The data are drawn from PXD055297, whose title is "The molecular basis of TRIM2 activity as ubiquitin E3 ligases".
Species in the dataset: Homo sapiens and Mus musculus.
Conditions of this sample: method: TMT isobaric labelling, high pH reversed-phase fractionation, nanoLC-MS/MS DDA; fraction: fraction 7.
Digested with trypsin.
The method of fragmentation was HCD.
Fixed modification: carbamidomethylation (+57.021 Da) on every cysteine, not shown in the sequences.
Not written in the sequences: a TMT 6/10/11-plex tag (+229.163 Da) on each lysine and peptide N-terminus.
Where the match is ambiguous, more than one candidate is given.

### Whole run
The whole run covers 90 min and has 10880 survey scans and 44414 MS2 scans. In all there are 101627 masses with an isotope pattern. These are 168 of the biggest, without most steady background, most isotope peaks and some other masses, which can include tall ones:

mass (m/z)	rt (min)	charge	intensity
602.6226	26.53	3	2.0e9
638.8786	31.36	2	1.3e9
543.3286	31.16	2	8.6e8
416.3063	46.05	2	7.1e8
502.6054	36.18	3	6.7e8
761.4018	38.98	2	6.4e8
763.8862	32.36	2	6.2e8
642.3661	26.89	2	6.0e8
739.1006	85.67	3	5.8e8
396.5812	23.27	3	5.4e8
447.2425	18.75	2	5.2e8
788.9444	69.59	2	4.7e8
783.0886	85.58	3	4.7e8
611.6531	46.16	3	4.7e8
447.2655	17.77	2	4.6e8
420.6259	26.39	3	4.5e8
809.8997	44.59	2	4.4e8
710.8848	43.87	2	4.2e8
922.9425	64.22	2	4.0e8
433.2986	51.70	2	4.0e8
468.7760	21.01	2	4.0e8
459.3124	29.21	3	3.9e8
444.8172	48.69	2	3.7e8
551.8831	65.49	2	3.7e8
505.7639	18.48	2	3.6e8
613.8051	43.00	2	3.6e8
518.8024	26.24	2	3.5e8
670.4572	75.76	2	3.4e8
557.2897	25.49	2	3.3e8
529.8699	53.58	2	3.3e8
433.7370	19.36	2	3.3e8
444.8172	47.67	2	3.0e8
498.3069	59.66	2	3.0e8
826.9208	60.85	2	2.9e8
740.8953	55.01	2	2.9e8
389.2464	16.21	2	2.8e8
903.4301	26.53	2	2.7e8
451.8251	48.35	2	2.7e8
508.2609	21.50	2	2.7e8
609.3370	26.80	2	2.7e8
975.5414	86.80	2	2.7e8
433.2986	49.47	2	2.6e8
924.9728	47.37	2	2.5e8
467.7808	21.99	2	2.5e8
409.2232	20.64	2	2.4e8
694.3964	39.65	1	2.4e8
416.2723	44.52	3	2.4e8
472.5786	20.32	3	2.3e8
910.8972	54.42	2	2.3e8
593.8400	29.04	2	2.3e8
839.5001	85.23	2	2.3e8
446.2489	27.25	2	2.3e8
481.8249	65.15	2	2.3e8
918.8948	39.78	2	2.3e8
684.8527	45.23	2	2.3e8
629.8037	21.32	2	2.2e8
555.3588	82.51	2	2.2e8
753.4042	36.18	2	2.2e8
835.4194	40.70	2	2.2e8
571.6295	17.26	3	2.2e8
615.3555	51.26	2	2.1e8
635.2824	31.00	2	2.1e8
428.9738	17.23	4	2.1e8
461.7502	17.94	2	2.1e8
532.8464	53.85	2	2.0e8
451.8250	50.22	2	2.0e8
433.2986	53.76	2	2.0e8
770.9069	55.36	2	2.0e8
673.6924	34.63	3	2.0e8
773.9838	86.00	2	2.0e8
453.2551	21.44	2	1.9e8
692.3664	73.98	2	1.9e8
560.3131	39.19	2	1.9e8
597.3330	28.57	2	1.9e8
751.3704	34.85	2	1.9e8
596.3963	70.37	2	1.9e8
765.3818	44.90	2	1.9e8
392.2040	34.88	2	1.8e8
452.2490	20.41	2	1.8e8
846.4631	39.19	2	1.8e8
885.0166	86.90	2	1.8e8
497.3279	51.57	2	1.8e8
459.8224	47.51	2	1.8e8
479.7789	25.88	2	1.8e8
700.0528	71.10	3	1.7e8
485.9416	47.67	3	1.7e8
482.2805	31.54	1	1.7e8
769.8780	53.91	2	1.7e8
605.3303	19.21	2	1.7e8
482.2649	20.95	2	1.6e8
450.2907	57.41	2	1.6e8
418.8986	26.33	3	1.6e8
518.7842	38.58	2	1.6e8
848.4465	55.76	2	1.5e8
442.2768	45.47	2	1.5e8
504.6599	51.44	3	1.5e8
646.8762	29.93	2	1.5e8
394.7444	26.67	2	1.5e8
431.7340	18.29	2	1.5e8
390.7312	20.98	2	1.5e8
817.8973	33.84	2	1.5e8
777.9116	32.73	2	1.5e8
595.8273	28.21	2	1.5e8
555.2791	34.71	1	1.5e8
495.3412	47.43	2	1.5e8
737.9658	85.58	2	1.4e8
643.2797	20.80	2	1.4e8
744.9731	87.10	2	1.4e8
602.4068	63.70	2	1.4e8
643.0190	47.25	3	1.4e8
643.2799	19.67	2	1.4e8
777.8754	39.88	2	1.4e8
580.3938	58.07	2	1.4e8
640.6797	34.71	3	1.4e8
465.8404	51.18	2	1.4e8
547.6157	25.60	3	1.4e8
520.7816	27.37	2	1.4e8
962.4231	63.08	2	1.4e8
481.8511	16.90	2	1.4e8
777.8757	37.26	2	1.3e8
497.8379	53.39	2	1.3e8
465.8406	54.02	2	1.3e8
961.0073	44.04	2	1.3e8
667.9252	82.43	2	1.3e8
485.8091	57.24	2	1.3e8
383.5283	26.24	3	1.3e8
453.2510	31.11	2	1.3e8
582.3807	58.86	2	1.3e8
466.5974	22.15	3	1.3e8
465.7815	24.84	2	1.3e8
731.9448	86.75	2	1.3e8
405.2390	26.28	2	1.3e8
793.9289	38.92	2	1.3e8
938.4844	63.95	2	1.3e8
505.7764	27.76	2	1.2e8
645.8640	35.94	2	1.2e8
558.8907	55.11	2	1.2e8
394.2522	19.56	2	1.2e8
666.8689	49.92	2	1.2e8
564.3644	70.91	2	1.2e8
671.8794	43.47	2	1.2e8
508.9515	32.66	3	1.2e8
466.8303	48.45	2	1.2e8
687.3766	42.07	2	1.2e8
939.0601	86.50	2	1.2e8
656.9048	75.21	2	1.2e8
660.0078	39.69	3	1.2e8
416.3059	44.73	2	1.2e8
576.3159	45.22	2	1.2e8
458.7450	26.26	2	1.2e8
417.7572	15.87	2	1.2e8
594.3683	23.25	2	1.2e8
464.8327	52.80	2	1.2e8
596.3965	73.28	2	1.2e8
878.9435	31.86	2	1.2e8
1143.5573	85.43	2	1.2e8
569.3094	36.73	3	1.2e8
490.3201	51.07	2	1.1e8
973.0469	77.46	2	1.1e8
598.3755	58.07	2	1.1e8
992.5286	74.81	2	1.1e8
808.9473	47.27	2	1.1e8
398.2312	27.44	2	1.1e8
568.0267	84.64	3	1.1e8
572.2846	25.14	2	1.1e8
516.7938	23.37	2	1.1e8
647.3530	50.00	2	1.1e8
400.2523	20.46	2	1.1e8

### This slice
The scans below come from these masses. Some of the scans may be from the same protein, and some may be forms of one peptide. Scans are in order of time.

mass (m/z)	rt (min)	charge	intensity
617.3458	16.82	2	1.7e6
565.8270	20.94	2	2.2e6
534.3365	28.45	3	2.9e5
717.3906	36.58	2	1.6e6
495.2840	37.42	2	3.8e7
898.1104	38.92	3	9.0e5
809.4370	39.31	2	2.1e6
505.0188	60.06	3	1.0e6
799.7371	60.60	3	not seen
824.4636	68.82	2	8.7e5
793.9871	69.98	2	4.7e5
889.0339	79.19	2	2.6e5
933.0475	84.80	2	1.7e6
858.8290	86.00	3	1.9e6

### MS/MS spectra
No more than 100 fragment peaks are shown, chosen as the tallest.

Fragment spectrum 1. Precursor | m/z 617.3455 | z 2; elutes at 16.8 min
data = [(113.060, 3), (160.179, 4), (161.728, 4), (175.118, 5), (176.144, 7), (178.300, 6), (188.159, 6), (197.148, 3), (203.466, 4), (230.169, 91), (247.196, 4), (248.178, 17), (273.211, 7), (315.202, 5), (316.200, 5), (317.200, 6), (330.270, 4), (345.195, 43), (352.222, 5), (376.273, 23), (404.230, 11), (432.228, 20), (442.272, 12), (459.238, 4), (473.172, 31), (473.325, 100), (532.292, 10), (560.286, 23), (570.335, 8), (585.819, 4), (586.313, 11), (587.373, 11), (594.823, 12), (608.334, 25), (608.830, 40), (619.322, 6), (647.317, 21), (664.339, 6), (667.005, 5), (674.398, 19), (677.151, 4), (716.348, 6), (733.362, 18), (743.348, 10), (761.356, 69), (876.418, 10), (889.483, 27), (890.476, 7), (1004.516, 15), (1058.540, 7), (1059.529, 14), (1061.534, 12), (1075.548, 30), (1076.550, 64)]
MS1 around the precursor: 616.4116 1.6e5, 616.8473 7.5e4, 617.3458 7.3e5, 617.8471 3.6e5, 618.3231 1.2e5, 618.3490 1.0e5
Ranked matches: {"DSQSNPK": "99%"}
From: Growth factor receptor-bound protein 10 (Grb10, Q60760) (or a close relative)
Assignments: y2 at 473.33, cleaved tag at 230.17, b5 at 761.36, b1 at 345.20, p-NH3(2+) at 608.83, y6 at 889.48, p-H2O(2+) at 608.33, b3 at 560.29, y1 at 376.27, b4 at 647.32, b2 at 432.23, y4 at 674.40, a5 at 733.36, a2 at 404.23, y3 at 587.37, a3 at 532.29, b5-H2O at 743.35, y3-NH3 at 570.34, a1 at 317.20, a4 at 619.32

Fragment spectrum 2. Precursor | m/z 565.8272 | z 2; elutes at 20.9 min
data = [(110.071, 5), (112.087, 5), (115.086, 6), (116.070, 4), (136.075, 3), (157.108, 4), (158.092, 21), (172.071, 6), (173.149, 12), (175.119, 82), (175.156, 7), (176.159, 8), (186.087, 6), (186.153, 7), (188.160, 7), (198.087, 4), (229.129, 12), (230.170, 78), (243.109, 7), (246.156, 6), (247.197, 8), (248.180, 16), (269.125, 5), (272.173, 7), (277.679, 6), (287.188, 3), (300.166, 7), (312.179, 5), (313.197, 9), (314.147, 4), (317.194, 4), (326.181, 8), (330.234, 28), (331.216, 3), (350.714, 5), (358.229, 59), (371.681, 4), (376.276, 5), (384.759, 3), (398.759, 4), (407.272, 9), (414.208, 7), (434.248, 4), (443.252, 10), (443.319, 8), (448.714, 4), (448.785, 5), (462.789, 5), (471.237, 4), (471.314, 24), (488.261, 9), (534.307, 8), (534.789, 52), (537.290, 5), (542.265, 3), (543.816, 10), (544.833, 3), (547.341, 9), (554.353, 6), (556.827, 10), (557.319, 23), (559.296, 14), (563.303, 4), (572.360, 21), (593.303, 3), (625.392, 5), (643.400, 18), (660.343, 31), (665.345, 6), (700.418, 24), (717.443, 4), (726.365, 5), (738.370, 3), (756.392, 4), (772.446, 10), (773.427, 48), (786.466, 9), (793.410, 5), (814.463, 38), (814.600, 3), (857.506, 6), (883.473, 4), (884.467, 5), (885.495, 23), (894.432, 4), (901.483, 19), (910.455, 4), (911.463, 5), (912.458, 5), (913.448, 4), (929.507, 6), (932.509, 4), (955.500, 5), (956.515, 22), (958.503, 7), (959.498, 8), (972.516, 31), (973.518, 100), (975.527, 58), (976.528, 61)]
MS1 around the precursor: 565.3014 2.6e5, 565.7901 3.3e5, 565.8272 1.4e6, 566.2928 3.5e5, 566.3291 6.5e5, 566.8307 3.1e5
Ranked matches: {"QITAGNAAR": "99%"}
From: Bifunctional phosphoribosylaminoimidazole carboxylase/phosphoribosylaminoimidazole succinocarboxamide synthetase (Paics, Q9DCL9)
Assignments: y1 at 175.12, cleaved tag at 230.17, b1 at 358.23, y8 at 773.43, b6 at 814.46, y7 at 660.34, a1 at 330.23, b5 at 700.42, b2 at 471.31, p-NH3(2+) at 557.32, b7 at 885.50, y1-NH3 at 158.09, b3 at 572.36, b4 at 643.40, y6 at 559.30, y2-NH3 at 229.13, p-H2O(2+) at 556.83, y5 at 488.26, a6 at 786.47, a2 at 443.32, y4-NH3 at 414.21, AGN internal at 243.11, y3-NH3 at 300.17, b3-H2O at 554.35, y2 at 246.16, GN internal at 172.07, a7 at 857.51, NA internal at 186.09, R-NH3 immonium at 112.09, b4-H2O at 625.39, y5-NH3 at 471.24, y1-H2O at 157.11, y3 at 317.19, AGNA internal at 314.15, y6-NH3 at 542.27

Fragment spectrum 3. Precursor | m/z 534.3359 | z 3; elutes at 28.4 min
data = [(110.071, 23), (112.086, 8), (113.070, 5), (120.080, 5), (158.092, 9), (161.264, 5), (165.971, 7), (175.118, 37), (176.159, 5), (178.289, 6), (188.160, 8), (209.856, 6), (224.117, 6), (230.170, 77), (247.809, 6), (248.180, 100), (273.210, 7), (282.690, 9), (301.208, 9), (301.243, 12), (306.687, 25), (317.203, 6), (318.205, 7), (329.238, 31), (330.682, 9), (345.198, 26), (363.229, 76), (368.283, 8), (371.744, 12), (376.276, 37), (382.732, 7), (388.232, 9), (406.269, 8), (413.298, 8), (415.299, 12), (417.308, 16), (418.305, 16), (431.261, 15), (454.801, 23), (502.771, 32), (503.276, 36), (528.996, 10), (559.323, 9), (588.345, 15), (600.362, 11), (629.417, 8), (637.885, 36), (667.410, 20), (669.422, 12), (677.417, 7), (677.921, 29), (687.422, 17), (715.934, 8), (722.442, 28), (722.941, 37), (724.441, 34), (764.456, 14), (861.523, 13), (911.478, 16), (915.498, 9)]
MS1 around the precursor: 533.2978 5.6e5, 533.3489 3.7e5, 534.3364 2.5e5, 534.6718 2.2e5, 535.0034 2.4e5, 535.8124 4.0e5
Ranked matches: no confident match

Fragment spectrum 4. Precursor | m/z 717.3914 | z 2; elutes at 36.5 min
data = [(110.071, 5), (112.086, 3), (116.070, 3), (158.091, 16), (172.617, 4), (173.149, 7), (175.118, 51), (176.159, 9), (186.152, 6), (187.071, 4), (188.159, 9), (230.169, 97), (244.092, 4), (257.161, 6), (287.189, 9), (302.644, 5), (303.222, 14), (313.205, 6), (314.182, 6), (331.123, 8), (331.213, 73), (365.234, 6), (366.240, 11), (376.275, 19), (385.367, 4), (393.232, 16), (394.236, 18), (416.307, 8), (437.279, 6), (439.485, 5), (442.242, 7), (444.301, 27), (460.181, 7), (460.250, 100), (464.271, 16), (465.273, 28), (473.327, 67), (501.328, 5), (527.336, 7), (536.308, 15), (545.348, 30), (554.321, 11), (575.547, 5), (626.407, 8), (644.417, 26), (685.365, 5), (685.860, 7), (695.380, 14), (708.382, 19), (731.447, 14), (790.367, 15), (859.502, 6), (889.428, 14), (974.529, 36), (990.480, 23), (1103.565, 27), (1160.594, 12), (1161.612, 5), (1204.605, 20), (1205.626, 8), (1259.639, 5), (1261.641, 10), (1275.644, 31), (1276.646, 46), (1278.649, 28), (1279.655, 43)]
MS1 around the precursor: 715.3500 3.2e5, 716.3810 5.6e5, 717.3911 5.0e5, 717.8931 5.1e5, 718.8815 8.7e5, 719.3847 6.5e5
Ranked matches: {"TITVSQDEGVR": "99%"}
From: 3-ketoacyl-CoA thiolase A, peroxisomal (Acaa1a, Q921H8) (or a close relative)
Assignments: y4 at 460.25, cleaved tag at 230.17, b1 at 331.21, y1 at 175.12, b7 at 974.53, b3 at 545.35, b2 at 444.30, b8 at 1103.57, b4 at 644.42, y9 at 990.48, p-H2O(2+) at 708.38, y1-NH3 at 158.09, y7 at 790.37, a1 at 303.22, y8 at 889.43, b5 at 731.45, b9 at 1160.59, b4-H2O at 626.41, SQD internal at 331.12, a2 at 416.31, y4-H2O at 442.24, b3-H2O at 527.34, b6 at 859.50, y2-NH3 at 257.16, y3-NH3 at 314.18, QD internal at 244.09, EG internal at 187.07, R-NH3 immonium at 112.09

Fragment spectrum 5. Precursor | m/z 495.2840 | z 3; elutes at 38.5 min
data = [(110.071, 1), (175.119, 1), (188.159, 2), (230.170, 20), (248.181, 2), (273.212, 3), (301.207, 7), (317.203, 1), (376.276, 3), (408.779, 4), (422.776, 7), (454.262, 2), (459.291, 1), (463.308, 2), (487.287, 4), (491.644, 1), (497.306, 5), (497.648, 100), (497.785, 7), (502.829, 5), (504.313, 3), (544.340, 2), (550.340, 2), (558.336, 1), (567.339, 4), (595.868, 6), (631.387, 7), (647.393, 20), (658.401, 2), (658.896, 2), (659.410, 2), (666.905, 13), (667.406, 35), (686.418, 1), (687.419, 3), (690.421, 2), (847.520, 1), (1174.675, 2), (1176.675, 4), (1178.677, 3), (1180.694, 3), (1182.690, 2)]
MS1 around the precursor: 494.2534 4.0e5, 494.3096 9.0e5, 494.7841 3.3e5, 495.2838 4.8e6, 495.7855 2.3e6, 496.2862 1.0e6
Ranked matches: no reliable match

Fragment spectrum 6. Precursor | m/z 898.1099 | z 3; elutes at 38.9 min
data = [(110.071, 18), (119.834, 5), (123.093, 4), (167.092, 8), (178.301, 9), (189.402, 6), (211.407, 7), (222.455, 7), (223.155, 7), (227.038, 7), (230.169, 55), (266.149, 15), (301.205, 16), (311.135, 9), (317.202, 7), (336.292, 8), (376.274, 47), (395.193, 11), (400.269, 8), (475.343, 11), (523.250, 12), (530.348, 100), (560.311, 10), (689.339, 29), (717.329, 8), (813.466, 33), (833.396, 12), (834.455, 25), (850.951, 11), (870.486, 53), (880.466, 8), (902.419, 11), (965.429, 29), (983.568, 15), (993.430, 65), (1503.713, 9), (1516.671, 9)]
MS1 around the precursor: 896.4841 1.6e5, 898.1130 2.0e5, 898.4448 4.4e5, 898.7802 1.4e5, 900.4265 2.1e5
Ranked matches: {"AVCESGCPPAEQGHLGPGEPGK": "99%"}
From: Myelin transcription factor 1 (Myt1, Q8CFC2)
Assignments: y3 at 530.35, b7 at 993.43, cleaved tag at 230.17, y7 at 870.49, y1 at 376.27, y6 at 813.47, a7 at 965.43, b4 at 689.34, H immonium at 110.07, b1 at 301.21, y8 at 983.57, PPA internal at 266.15, PPAEQ internal at 523.25, b6 at 833.40, PPAE internal at 395.19, b3 at 560.31, b2 at 400.27

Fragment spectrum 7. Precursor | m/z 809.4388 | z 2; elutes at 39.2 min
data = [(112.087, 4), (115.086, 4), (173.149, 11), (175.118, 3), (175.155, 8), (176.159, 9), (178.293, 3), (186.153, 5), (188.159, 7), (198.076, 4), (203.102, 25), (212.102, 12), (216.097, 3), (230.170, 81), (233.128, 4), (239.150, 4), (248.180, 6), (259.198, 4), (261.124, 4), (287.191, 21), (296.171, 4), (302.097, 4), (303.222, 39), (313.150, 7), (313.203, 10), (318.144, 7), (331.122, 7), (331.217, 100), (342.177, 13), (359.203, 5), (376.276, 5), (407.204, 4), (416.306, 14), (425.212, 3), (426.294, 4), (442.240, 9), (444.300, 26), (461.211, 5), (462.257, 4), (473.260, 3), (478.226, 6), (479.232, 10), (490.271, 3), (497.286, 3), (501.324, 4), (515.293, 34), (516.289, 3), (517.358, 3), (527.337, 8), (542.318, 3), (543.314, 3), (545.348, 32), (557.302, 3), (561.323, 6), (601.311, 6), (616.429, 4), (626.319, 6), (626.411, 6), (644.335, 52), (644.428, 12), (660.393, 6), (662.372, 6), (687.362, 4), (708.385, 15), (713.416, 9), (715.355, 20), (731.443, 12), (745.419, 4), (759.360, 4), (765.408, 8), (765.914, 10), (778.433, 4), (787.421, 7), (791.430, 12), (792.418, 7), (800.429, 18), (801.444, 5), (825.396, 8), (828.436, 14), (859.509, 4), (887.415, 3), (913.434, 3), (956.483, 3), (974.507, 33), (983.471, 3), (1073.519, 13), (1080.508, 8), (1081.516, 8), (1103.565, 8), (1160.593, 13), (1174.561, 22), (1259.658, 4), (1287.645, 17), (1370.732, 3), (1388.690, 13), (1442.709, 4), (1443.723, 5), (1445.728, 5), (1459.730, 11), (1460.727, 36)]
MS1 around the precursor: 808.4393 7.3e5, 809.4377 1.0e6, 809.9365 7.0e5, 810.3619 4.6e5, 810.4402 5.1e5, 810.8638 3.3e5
Against scan 4, this peptide measures about 184.09 Da heavier. Shared peaks include that scan's b1, b2, b3, b5, b6, b8 and b9. Moved by the same mass: scan 4's y1 to 359.20 (y3 here), y4 to 644.34 (y6 here), y8 to 1073.52 (y10 here), y9 to 1174.56 (y11 here).
Ranked matches: {"TITVSQDEGVRPS": "99%"}
From: 3-ketoacyl-CoA thiolase A, peroxisomal (Acaa1a, Q921H8) (or a close relative)
Assignments: b1 at 331.22, cleaved tag at 230.17, y6 at 644.34, a1 at 303.22, y5 at 515.29, b3 at 545.35, b2 at 444.30, y2 at 203.10, y11 at 1174.56, p-H2O(2+) at 800.43, y12 at 1287.65, b11(2+) at 708.39, a2 at 416.31, y3-NH3 at 342.18, b9 at 1160.59, y10 at 1073.52, b5 at 731.44, EGVR internal at 442.24, b3-H2O at 527.34, b8 at 1103.57, SQD internal at 331.12, b4-H2O at 626.41, y6-H2O at 626.32, y3 at 359.20, R-NH3 immonium at 112.09, b2-H2O at 426.29, b10 at 1259.66, DEG internal at 302.10, y7 at 759.36, b6 at 859.51, SQ internal at 216.10, y8 at 887.42, a3 at 517.36, y5-H2O at 497.29

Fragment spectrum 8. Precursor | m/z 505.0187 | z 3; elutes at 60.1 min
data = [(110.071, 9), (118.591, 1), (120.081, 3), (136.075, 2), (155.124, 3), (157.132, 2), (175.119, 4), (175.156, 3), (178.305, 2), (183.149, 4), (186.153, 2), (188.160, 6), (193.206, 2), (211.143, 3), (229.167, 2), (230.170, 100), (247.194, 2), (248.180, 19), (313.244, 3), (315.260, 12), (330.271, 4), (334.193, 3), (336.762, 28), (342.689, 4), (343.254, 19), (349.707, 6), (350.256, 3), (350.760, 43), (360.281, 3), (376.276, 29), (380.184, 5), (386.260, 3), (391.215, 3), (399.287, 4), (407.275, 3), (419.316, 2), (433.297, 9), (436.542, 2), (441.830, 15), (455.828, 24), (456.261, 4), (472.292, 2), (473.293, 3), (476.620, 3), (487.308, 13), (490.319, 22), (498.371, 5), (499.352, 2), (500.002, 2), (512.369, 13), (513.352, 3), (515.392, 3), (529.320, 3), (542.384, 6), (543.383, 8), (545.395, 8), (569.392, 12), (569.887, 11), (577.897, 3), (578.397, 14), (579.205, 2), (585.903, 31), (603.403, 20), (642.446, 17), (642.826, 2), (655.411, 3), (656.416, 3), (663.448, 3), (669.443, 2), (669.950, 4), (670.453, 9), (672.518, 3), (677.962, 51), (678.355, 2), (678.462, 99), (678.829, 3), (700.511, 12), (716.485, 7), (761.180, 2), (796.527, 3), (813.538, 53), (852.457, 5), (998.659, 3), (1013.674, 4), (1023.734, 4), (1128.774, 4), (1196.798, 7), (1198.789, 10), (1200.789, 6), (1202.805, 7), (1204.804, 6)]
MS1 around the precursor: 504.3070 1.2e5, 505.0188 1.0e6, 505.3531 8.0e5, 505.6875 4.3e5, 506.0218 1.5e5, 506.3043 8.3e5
Ranked matches: {"LKPLLNK": "99%"}
From: POU domain, class 3, transcription factor 1 (Pou3f1, P21952) (or a close relative)
Assignments: cleaved tag at 230.17, y5 at 813.54, b2(2+) at 350.76, y6(2+) at 585.90, y1 at 376.28, b4(2+) at 455.83, y2 at 490.32, y3 at 603.40, b1 at 343.25, b5(2+) at 512.37, b6(2+) at 569.39, a1 at 315.26, b2 at 700.51, y4 at 716.49, b3(2+) at 399.29, b5 at 1023.73, a2 at 672.52, y5(2+) at 407.28, y2-NH3 at 473.29

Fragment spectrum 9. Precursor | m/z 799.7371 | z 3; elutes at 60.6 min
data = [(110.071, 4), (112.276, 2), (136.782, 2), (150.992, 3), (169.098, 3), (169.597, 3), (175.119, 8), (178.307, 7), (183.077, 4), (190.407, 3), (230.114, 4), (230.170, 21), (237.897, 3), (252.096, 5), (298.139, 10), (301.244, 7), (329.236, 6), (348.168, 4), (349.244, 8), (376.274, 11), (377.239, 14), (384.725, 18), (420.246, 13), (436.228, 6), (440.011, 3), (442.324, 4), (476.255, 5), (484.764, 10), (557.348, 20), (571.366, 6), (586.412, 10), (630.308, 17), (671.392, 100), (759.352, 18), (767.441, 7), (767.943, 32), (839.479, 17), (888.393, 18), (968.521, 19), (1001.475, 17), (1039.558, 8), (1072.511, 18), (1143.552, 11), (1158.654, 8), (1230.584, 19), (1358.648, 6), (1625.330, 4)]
Ranked matches: {"VIDNPAEAQSAALEEGHAW[Trp->Kynurenin]R": "90%"}
From: Growth factor receptor-bound protein 10 (Grb10, Q60760)
Assignments: b4 at 671.39, cleaved tag at 230.17, b3 at 557.35, b7 at 968.52, y11 at 1230.58, y6 at 759.35, y9 at 1072.51, y7 at 888.39, y8 at 1001.48, b6 at 839.48, y5 at 630.31, y10 at 1143.55, PAE internal at 298.14, b8 at 1039.56, y1 at 175.12, a1 at 301.24, b1 at 329.24, y12 at 1358.65, y3 at 436.23, H immonium at 110.07, b2 at 442.32, SAA internal at 230.11, y2-NH3 at 348.17, PA internal at 169.10

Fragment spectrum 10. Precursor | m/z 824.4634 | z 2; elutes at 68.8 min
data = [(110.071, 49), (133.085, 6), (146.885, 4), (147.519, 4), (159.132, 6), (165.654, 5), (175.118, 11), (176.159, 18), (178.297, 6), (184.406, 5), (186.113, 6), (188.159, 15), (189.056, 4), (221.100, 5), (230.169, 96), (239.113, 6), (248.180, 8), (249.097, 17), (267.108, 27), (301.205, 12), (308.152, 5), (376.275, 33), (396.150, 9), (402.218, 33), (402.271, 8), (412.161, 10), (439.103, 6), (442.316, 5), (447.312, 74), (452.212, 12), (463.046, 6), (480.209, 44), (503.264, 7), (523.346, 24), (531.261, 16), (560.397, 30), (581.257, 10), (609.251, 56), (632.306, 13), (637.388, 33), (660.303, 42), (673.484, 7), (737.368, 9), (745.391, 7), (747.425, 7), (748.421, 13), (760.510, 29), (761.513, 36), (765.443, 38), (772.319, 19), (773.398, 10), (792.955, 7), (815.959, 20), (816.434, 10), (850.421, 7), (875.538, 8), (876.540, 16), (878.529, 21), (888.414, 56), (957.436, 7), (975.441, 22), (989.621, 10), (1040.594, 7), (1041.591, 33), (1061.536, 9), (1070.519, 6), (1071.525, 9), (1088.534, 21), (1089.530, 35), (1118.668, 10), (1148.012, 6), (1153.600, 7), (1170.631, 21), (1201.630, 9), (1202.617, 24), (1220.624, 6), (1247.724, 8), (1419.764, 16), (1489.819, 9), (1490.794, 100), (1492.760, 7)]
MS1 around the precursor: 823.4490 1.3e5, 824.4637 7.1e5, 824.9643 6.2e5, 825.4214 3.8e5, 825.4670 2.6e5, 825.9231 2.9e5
Ranked matches: {"GDEELDSLIKA": "99%"}
From: Histone H2A.Z (H2az1, P0C0S6) (or a close relative)
Assignments: cleaved tag at 230.17, y2 at 447.31, b6 at 888.41, b4 at 660.30, b2 at 402.22, y3 at 560.40, y5 at 760.51, b7 at 975.44, b8 at 1088.53, b3 at 531.26, a4 at 632.31, y6 at 875.54, a3 at 503.26, y4 at 673.48, b7-H2O at 957.44, b8-H2O at 1070.52

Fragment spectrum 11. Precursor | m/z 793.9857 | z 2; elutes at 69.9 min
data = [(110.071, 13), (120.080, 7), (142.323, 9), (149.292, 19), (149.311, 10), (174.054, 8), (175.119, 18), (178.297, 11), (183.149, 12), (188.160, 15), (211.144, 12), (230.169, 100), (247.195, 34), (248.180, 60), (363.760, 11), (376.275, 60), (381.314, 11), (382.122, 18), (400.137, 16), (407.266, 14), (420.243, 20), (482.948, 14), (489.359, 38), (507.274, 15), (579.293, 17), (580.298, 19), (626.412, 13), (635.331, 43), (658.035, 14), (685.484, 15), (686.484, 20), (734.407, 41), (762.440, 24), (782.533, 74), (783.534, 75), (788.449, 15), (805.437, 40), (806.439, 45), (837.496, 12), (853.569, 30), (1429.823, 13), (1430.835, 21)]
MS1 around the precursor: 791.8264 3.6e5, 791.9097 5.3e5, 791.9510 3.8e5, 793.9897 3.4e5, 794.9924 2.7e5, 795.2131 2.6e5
Ranked matches: {"W[Trp->Kynurenin]SQVAPPVLK": "90%"}
From: ER membrane protein complex subunit 1 (Emc1, Q8C7X2)
Assignments: cleaved tag at 230.17, y5 at 782.53, y1 at 376.28, b3 at 635.33, b4 at 734.41, b5 at 805.44, y2 at 489.36, y6 at 853.57, b1 at 420.24, b2 at 507.27, y4 at 685.48, PPVL internal at 407.27

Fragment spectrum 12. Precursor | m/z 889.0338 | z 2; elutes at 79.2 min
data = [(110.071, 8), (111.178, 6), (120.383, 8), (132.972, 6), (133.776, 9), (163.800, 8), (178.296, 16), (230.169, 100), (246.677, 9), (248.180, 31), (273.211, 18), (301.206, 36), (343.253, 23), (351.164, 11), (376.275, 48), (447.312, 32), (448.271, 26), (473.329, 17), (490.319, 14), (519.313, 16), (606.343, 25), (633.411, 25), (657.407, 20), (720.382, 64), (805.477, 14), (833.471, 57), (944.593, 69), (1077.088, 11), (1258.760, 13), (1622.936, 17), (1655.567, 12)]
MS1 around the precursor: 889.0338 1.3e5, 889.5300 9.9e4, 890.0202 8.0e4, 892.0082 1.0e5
Ranked matches: {"AFASNLPTLSVAK": "99%"}
From: BRD4-interacting chromatin-remodeling complex-associated protein (Bicra, F8VPZ9)
Assignments: cleaved tag at 230.17, y7 at 944.59, b5 at 720.38, b6 at 833.47, y1 at 376.28, b1 at 301.21, y2 at 447.31, b2 at 448.27, b4 at 606.34, y4 at 633.41, a1 at 273.21, b3 at 519.31, a6 at 805.48, y10 at 1258.76

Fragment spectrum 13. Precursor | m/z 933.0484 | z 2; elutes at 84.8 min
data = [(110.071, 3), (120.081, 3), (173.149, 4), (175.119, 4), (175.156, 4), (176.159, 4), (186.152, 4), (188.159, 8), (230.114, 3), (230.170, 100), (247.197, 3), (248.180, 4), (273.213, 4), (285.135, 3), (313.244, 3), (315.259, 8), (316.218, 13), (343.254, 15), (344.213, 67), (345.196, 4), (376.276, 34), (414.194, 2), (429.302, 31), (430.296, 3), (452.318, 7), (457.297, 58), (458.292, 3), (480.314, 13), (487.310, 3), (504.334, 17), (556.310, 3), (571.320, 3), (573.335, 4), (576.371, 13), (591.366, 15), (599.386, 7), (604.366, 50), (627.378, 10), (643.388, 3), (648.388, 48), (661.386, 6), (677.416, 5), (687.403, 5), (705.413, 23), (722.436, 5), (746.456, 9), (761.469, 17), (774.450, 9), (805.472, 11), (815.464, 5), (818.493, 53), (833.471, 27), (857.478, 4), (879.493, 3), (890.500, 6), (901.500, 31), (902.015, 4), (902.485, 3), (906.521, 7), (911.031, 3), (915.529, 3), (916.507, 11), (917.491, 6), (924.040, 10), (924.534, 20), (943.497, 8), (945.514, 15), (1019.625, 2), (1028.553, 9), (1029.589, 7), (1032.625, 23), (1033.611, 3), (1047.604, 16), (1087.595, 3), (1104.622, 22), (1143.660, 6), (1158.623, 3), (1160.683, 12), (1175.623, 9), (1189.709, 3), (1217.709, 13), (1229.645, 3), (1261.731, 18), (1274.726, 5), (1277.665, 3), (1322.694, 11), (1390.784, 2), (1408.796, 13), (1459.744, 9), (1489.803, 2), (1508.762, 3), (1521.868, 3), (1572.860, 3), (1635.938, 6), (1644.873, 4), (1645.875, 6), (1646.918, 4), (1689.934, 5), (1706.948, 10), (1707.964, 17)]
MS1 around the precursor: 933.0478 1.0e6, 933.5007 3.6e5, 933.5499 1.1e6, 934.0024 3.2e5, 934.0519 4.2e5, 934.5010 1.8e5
Ranked matches: {"NLFTQTLGLGSQK": "99%"}
From: NAD-dependent protein deacetylase sirtuin-2 (Sirt2, Q8VDQ8)
Assignments: cleaved tag at 230.17, b1 at 344.21, b2 at 457.30, y6 at 818.49, b3 at 604.37, y4 at 648.39, y1 at 376.28, a2 at 429.30, b5 at 833.47, b4 at 705.41, y8 at 1032.63, b8 at 1104.62, p-NH3(2+) at 924.53, y10 at 1261.73, y5 at 761.47, y2 at 504.33, b7 at 1047.60, y3 at 591.37, y11 at 1408.80, b9 at 1217.71, a1 at 316.22, a3 at 576.37, y9 at 1160.68, b6-H2O at 916.51, a5 at 805.47, p-H2O(2+) at 924.04, b7-H2O at 1029.59, b6-NH3 at 917.49, y9-NH3 at 1143.66, b10 at 1274.73, b4-H2O at 687.40, b5-H2O at 815.46, a4 at 677.42, TQ internal at 230.11, y2-NH3 at 487.31, F immonium at 120.08, a9 at 1189.71, b8-NH3 at 1087.60, y11-H2O at 1390.78

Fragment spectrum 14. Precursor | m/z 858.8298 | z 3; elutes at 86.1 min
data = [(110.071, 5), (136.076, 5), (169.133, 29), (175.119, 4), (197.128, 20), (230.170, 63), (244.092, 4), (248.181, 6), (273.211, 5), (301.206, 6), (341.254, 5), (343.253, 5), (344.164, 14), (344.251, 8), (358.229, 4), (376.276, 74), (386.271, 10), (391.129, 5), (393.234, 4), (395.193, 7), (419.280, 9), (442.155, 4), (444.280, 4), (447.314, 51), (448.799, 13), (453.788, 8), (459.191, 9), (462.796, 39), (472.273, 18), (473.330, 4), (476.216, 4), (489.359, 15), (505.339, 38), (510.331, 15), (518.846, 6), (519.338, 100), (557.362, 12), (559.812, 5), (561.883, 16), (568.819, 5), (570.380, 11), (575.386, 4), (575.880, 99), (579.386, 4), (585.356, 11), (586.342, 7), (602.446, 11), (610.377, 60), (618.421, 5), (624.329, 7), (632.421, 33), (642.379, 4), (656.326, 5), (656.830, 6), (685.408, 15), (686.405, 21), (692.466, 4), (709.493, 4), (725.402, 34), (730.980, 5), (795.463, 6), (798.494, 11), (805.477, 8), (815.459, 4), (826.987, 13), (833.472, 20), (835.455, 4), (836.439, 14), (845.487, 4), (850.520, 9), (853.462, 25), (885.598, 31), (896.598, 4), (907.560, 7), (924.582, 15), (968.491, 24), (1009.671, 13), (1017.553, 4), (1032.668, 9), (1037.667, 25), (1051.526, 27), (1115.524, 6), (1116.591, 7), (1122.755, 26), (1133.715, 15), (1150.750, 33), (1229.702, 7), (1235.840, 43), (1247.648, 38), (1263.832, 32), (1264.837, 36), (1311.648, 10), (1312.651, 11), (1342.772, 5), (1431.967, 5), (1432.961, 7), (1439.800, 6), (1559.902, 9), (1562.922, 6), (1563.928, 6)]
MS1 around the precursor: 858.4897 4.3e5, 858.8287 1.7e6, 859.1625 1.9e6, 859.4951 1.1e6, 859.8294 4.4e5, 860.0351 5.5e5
Ranked matches: {"RPILQSLLLPVM[Oxidation]DQDYAK": "99%"}
From: ER membrane protein complex subunit 1 (Emc1, Q8C7X2)
Assignments: b7(2+) at 519.34, b8(2+) at 575.88, y1 at 376.28, cleaved tag at 230.17, y3 at 610.38, y2 at 447.31, a9 at 1235.84, b6(2+) at 462.80, y9-CH4SO at 1247.65, b9 iso1 at 1264.84, y4 at 725.40, b9(2+) at 632.42, b8 at 1150.75, b9 at 1263.83, PV-CO internal at 169.13, y7-CH4SO at 1051.53, a8 at 1122.76, y5 at 853.46, b7 at 1037.67, y6 at 968.49, PV internal at 197.13, b7-H2O(2+) at 510.33, b8-NH3 at 1133.72, b6 at 924.58, PVM[Oxidation] internal at 344.16, y5-NH3 at 836.44, a7 at 1009.67, y9 iso1 at 1312.65, y9 at 1311.65, b1 at 386.27, b5(2+) at 419.28, PVM[Oxidation]D internal at 459.19, b6-H2O(2+) at 453.79, y9-CH4SO(2+) at 624.33, b6-NH3 at 907.56, y9(2+) iso1 at 656.83, y7 at 1115.52, M[Oxidation]DQ internal at 391.13, y9(2+) at 656.33, Y immonium at 136.08, b3-NH3 at 579.39, y5-H2O at 835.46, b4 at 709.49, b4-NH3 at 692.47, DQ internal at 244.09

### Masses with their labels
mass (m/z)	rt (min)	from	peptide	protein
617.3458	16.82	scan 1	DSQSNPK	Grb10 (or a close relative)
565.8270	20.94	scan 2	QITAGNAAR	Paics
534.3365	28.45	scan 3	unknown	-
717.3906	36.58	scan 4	TITVSQDEGVR	Acaa1a (or a close relative)
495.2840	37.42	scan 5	unknown	-
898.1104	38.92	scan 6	AVCESGCPPAEQGHLGPGEPGK	Myt1
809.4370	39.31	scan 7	TITVSQDEGVRPS	Acaa1a (or a close relative)
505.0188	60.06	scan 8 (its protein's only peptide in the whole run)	LKPLLNK	Pou3f1 (or a close relative) (rests on one peptide)
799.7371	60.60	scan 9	VIDNPAEAQSAALEEGHAW[Trp->Kynurenin]R	Grb10
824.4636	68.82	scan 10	GDEELDSLIKA	H2az1 (or a close relative)
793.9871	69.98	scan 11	W[Trp->Kynurenin]SQVAPPVLK	Emc1
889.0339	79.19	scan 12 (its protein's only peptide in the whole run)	AFASNLPTLSVAK	Bicra (rests on one peptide)
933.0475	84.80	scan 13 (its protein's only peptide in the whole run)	NLFTQTLGLGSQK	Sirt2 (rests on one peptide)
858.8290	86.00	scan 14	RPILQSLLLPVM[Oxidation]DQDYAK	Emc1

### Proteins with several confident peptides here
- Scans 1 and 9: 2 peptides of Growth factor receptor-bound protein 10 (Grb10, Q60760). These scans cover residues 471-490 and 548-554 of its 621 residues. 1 of the peptides could also come from a close relative.
- Scans 4 and 7: 2 peptides of 3-ketoacyl-CoA thiolase A, peroxisomal (Acaa1a, Q921H8). These scans cover residues 239-251 of its 424 residues. Each could also come from a close relative.
- Scans 11 and 14: 2 peptides of ER membrane protein complex subunit 1 (Emc1, Q8C7X2). These scans cover residues 615-642 of its 997 residues.